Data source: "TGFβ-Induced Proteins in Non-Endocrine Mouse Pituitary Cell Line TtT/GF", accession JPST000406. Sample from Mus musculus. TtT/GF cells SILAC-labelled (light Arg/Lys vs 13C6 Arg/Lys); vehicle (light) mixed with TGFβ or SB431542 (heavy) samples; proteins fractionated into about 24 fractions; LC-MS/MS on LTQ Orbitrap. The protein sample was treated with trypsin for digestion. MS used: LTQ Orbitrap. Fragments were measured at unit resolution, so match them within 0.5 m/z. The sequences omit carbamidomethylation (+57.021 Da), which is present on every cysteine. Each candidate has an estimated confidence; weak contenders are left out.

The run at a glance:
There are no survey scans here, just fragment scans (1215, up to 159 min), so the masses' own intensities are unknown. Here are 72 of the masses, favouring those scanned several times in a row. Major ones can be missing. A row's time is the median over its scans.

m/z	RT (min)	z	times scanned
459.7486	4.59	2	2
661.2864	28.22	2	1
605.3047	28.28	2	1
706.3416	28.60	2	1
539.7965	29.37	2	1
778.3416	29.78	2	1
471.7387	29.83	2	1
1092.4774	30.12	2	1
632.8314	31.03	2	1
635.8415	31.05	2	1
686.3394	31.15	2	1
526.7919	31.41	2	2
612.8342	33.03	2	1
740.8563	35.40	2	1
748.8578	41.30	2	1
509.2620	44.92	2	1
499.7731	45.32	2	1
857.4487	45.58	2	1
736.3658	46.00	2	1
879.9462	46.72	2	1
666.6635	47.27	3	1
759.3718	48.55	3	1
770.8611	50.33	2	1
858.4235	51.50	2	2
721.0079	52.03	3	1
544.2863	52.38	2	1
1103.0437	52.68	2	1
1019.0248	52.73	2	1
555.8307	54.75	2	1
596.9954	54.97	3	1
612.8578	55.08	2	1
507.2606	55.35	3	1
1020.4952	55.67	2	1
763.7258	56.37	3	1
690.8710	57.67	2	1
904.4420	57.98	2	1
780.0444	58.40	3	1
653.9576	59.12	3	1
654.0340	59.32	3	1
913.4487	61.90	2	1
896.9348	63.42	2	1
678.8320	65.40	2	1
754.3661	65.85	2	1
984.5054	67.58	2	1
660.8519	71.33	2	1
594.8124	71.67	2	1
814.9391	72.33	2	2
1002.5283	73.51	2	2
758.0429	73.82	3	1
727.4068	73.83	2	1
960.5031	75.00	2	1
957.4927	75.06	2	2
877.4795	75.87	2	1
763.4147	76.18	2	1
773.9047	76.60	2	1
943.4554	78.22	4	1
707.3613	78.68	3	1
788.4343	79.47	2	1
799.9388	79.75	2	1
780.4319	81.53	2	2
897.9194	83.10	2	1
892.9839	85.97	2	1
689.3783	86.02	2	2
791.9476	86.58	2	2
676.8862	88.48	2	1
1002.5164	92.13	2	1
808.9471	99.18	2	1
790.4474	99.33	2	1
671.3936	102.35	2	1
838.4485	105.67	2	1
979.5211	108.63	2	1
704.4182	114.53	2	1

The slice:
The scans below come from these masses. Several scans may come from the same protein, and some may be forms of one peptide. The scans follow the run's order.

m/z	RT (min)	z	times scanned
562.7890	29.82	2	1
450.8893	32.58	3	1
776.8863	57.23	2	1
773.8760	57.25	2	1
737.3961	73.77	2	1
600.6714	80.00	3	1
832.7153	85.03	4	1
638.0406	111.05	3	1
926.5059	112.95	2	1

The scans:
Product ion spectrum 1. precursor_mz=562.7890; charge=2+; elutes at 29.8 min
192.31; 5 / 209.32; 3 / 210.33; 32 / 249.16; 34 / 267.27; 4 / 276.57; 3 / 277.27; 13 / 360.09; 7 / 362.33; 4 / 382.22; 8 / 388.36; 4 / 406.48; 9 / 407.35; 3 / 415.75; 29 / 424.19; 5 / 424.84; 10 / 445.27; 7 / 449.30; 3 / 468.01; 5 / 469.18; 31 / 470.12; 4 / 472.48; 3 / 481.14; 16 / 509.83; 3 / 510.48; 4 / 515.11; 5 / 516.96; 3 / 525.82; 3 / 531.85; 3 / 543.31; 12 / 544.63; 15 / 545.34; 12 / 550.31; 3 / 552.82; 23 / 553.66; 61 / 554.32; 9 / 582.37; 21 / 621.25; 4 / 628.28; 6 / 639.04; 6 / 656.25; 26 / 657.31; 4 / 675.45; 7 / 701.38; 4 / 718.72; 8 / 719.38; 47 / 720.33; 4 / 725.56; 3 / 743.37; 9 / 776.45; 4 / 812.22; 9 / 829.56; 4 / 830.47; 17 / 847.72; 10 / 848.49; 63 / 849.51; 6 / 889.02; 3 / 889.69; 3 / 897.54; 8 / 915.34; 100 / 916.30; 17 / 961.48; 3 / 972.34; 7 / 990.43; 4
Labelled peaks: 210.33 y2; 249.16 a2; 277.27 b2; 382.22 y4; 388.36 b3-H2O; 406.48 b3; 407.35 b3 13C; 415.75 y8-H2O++; 424.84 y8++; 469.18 y5; 470.12 y5 13C; 543.31 b4; 553.66 prec-H2O++; 582.37 y6; 656.25 b5; 657.31 b5 13C; 701.38 y7-H2O; 719.38 y7; 720.33 y7 13C; 725.56 b6-H2O; 743.37 b6; 830.47 y8-H2O; 848.49 y8; 849.51 y8 13C; 897.54 b8-H2O; 915.34 b8; 916.30 b8 13C; 961.48 y9; 972.34 b9
Candidate: YLEHLSGDGK[+6.0201]
Match confidence: 99%

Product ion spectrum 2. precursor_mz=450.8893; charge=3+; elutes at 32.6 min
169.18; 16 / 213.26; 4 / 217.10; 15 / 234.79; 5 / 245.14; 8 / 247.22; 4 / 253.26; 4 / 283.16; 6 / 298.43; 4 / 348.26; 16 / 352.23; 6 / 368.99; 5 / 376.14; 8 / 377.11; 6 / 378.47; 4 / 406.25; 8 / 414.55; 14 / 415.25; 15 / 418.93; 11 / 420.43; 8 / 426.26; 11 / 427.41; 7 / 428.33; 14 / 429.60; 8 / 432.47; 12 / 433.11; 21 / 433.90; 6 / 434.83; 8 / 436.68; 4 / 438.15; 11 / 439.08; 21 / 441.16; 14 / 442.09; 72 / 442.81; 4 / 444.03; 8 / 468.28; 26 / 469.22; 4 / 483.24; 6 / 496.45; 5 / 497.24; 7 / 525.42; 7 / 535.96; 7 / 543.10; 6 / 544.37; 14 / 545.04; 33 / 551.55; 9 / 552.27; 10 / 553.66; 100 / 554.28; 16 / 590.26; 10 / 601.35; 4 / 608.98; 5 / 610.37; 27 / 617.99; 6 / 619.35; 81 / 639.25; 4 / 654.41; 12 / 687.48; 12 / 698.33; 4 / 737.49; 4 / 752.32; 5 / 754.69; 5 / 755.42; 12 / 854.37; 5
Labelled peaks: 217.10 a2; 245.14 b2; 442.09 b8++; 468.28 y4; 469.22 y4 13C; 496.45 y9++; 497.24 b4; 545.04 y10-H2O++; 553.66 y10++; 619.35 y11++; 698.33 y6; 755.42 y7; 854.37 y8
Candidate: LMDHVGTEPSMK[+6.0201]
Match confidence: 99%

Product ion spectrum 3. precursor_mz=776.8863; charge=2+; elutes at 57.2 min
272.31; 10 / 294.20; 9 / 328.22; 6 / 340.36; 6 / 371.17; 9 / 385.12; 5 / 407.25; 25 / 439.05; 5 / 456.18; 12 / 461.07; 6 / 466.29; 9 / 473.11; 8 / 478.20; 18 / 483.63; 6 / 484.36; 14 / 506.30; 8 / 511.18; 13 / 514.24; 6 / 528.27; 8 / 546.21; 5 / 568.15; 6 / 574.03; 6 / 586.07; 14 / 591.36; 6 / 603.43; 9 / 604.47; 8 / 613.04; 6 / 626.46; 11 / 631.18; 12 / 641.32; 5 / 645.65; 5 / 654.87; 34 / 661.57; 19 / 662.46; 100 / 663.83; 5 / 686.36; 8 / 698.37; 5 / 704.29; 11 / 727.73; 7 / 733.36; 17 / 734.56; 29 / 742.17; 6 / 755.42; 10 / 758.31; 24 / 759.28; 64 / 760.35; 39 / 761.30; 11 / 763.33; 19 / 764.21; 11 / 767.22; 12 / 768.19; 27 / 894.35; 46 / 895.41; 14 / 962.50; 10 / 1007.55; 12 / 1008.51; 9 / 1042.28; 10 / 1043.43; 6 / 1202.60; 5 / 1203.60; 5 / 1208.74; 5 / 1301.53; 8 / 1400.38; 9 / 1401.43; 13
Labelled peaks: 328.22 b3-H2O; 511.18 y4; 528.27 b5-H2O; 546.21 b5; 626.46 y5; 641.32 b6-H2O; 654.87 y11++; 763.33 y6; 764.21 y6 13C; 894.35 y7; 895.41 y7 13C; 1007.55 y8; 1008.51 y8 13C; 1042.28 b9; 1043.43 b9 13C; 1202.60 b10; 1203.60 b10 13C; 1301.53 b11; 1400.38 b12
Candidate: MLTEAIMHDCVVK[+6.0201]
Match confidence: 99%

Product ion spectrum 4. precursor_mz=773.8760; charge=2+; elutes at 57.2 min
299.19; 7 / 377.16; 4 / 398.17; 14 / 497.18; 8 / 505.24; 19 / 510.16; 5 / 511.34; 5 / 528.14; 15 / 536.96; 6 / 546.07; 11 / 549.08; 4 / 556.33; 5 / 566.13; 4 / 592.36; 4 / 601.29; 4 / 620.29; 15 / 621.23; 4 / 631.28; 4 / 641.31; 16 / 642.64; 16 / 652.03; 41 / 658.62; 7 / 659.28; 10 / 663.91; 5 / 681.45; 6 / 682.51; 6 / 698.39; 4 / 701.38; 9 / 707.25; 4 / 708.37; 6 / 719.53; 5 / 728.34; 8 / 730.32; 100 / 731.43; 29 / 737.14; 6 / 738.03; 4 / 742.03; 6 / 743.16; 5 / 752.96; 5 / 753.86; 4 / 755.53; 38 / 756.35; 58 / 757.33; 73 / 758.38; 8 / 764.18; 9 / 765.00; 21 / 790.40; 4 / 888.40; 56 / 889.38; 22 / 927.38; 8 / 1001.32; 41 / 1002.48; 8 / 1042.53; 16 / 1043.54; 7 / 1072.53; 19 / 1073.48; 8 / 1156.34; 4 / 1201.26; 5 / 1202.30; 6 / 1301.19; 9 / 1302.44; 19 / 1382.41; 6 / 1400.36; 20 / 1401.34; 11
Against scan 3, this peptide measures about 6.02 Da lighter. Recurring here: that scan's b5, b9, b10 and b12. Moved by the same mass: scan 3's y4 to 505.24, y5 to 620.29, y6 to 757.33, y7 to 888.40, y8 to 1001.32.
Labelled peaks: 505.24 y4; 528.14 b5-H2O; 536.96 y9++; 546.07 b5; 601.29 y10++; 620.29 y5; 621.23 y5 13C; 631.28 a6; 641.31 b6-H2O; 652.03 y11++; 659.28 b6; 708.37 y12++; 757.33 y6; 758.38 y6 13C; 765.00 prec-H2O++; 790.40 b7; 888.40 y7; 889.38 y7 13C; 927.38 b8; 1001.32 y8; 1002.48 y8 13C; 1042.53 b9; 1043.54 b9 13C; 1072.53 y9; 1073.48 y9 13C; 1202.30 b10; 1302.44 y11; 1400.36 b12; 1401.34 b12 13C
Candidate: MLTEAIMHDCVVK
Match confidence: 99%

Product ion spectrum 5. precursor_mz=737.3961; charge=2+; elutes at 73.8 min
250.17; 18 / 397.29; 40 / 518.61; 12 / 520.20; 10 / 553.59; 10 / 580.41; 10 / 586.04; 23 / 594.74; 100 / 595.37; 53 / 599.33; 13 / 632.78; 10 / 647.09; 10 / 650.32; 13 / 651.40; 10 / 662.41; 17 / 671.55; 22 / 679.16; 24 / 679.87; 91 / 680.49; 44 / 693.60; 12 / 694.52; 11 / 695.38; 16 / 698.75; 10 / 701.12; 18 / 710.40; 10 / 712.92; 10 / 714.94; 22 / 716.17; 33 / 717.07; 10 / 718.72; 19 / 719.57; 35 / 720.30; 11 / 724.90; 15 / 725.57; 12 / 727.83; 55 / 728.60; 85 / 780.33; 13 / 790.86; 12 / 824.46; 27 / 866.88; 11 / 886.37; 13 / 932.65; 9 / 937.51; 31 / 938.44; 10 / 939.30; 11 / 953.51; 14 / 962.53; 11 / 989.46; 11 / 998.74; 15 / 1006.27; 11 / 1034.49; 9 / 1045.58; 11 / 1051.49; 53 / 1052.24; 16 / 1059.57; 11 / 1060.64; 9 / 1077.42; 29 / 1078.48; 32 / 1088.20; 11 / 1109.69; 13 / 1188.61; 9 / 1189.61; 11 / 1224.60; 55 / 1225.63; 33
Labelled peaks: 250.17 y2; 397.29 y3; 520.20 b5-NH3; 594.74 y10++; 650.32 b6; 679.87 y12++; 695.38 y6; 728.60 prec-H2O++; 824.46 y7; 937.51 y8; 938.44 y8 13C; 989.46 b9-NH3; 1034.49 y9-NH3; 1051.49 y9; 1059.57 b10-H2O; 1060.64 b10-H2O 13C; 1077.42 b10; 1188.61 y10; 1224.60 b11; 1225.63 b11 13C
Candidate: DGIHNLENIAFPK[+6.0201]
Match confidence: 99%

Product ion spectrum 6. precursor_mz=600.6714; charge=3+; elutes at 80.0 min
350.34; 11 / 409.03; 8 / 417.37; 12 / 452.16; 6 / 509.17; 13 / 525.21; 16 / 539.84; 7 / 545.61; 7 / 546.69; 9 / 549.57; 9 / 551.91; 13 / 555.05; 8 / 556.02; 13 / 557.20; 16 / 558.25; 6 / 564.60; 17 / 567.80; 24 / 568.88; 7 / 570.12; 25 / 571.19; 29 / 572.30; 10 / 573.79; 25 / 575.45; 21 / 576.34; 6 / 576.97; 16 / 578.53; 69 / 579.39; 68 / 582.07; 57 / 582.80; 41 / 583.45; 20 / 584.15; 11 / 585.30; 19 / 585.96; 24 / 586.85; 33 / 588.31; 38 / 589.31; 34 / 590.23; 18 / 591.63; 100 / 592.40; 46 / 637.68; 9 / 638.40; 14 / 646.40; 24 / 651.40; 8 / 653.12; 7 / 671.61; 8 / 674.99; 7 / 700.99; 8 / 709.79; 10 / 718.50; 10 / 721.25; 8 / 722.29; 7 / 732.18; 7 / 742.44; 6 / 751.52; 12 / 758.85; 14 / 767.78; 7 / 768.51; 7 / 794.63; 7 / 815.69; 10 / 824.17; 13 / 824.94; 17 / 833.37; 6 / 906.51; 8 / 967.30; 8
Labelled peaks: 417.37 b7++; 509.17 y5; 525.21 b9++; 582.07 b10++; 638.40 y6; 646.40 b11++; 674.99 b12++; 718.50 b13++ or y13++; 751.52 y7; 767.78 b14++; 833.37 b7
Candidate: LHNNQLISELEGSVIK[+6.0201]
Match confidence: 99%

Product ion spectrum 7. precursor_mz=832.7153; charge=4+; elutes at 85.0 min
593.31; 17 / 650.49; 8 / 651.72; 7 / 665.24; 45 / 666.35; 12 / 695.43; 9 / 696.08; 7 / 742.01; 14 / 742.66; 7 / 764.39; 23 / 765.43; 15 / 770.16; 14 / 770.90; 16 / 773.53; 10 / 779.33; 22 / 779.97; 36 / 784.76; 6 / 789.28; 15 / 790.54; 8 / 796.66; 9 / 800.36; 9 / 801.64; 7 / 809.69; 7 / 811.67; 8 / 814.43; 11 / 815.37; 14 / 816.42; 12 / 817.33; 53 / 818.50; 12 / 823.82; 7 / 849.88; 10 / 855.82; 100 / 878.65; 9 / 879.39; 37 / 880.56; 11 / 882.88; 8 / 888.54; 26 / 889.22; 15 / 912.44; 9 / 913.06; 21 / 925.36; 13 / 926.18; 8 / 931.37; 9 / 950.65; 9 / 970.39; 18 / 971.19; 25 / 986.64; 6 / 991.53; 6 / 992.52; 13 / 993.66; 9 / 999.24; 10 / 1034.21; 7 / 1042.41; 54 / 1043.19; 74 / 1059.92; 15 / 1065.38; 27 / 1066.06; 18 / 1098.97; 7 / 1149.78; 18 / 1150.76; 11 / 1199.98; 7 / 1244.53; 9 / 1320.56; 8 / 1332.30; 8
Labelled peaks: 593.31 b5; 665.24 y6; 666.35 y6 13C; 764.39 y7; 800.36 b7-H2O; 817.33 b22+++; 855.82 b23+++; 879.39 y8; 880.56 y8 13C; 925.36 y17++; 931.37 b8; 970.39 b17++; 992.52 y9; 993.66 y9 13C; 999.24 b18++; 1042.41 y19++; 1065.38 y29+++; 1098.97 y20++; 1149.78 y21++; 1244.53 b11; 1332.30 b24++
Candidate: K[+6.0201]TDELPQLVTLPHPNLHGPEILDVPSTVQK[+6.0201]
Match confidence: 99%

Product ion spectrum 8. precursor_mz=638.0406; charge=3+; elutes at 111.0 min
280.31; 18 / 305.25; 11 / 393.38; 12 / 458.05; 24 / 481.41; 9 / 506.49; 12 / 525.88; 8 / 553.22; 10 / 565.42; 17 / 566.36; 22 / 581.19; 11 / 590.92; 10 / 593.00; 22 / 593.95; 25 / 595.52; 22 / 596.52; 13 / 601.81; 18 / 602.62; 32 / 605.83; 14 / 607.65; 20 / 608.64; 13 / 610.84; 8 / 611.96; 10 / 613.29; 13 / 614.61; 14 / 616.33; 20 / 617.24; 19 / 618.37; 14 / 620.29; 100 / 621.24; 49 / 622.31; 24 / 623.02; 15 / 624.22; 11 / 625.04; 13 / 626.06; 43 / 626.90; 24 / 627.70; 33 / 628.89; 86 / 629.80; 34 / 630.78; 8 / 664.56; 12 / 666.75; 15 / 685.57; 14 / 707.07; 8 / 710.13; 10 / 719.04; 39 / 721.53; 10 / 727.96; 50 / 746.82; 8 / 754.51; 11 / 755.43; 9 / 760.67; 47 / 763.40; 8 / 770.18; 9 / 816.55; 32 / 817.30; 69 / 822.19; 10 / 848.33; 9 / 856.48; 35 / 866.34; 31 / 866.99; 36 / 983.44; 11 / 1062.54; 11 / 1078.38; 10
Labelled peaks: 280.31 y2; 393.38 y3; 458.05 b4; 506.49 y4; 620.29 y5; 621.24 y5 13C; 721.53 y6; 727.96 y13++; 760.67 b14++; 763.40 y14++; 817.30 b15++; 856.48 y15++; 866.34 b16++; 1078.38 b10
Candidate: VTWAPPPSIELTNLLVR[+6.0201]
Match confidence: 99%

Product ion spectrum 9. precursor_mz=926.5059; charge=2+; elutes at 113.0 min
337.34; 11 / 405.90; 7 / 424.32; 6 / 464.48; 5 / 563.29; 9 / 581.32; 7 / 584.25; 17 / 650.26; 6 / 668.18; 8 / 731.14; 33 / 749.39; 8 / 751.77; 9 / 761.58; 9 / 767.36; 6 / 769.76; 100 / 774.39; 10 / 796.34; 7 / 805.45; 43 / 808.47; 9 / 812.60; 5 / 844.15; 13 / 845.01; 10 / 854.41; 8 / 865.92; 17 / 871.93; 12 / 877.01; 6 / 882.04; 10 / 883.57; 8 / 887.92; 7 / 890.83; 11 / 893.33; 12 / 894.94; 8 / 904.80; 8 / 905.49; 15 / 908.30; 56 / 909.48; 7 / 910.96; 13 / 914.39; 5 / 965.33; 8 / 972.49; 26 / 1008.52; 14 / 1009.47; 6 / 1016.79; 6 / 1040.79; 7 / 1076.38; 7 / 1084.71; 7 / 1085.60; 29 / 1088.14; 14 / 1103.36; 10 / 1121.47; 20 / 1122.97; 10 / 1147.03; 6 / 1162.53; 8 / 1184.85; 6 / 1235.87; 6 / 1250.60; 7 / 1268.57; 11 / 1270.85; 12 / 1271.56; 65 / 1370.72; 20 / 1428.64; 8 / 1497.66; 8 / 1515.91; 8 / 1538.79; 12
Labelled peaks: 337.34 y3; 424.32 y4; 563.29 b6-H2O; 581.32 b6; 584.25 y5; 650.26 b7-H2O; 668.18 b7; 731.14 y6; 749.39 b8-H2O; 767.36 b8; 769.76 y14++; 796.34 y15-H2O++; 805.45 y15++; 844.15 y7; 972.49 y8; 1008.52 b10; 1009.47 b10 13C; 1085.60 y9; 1121.47 b11; 1250.60 b12-H2O; 1268.57 b12; 1271.56 y11; 1370.72 y12; 1428.64 b13; 1497.66 b14-H2O; 1515.91 b14; 1538.79 y14
Candidate: ELAPAVSVLQLFCSSPK[+6.0201]
Match confidence: 99%

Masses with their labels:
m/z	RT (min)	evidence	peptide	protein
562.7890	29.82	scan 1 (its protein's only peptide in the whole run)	YLEHLSGDGK[+6.0201]	Pfkp (rests on one peptide)
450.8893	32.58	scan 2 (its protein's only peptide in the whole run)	LMDHVGTEPSMK[+6.0201]	Rpn2 (rests on one peptide)
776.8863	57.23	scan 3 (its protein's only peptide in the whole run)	MLTEAIMHDCVVK[+6.0201]	Eif4g1 (or a close relative) (rests on one peptide)
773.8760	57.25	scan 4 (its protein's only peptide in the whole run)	MLTEAIMHDCVVK	Eif4g1 (or a close relative) (rests on one peptide)
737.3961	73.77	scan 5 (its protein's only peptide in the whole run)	DGIHNLENIAFPK[+6.0201]	Psmb2 (rests on one peptide)
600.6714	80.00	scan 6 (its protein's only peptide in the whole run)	LHNNQLISELEGSVIK[+6.0201]	Specc1 (rests on one peptide)
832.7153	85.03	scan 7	K[+6.0201]TDELPQLVTLPHPNLHGPEILDVPSTVQK[+6.0201]	Fn1
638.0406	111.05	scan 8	VTWAPPPSIELTNLLVR[+6.0201]	Fn1
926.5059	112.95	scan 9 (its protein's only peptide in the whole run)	ELAPAVSVLQLFCSSPK[+6.0201]	Copg1 (or a close relative) (rests on one peptide)

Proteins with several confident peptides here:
- Scans 7 and 8: 2 peptides of Fibronectin (Fn1, P11276). These scans cover residues 1375-1391 and 2080-2109 of its 2477 residues.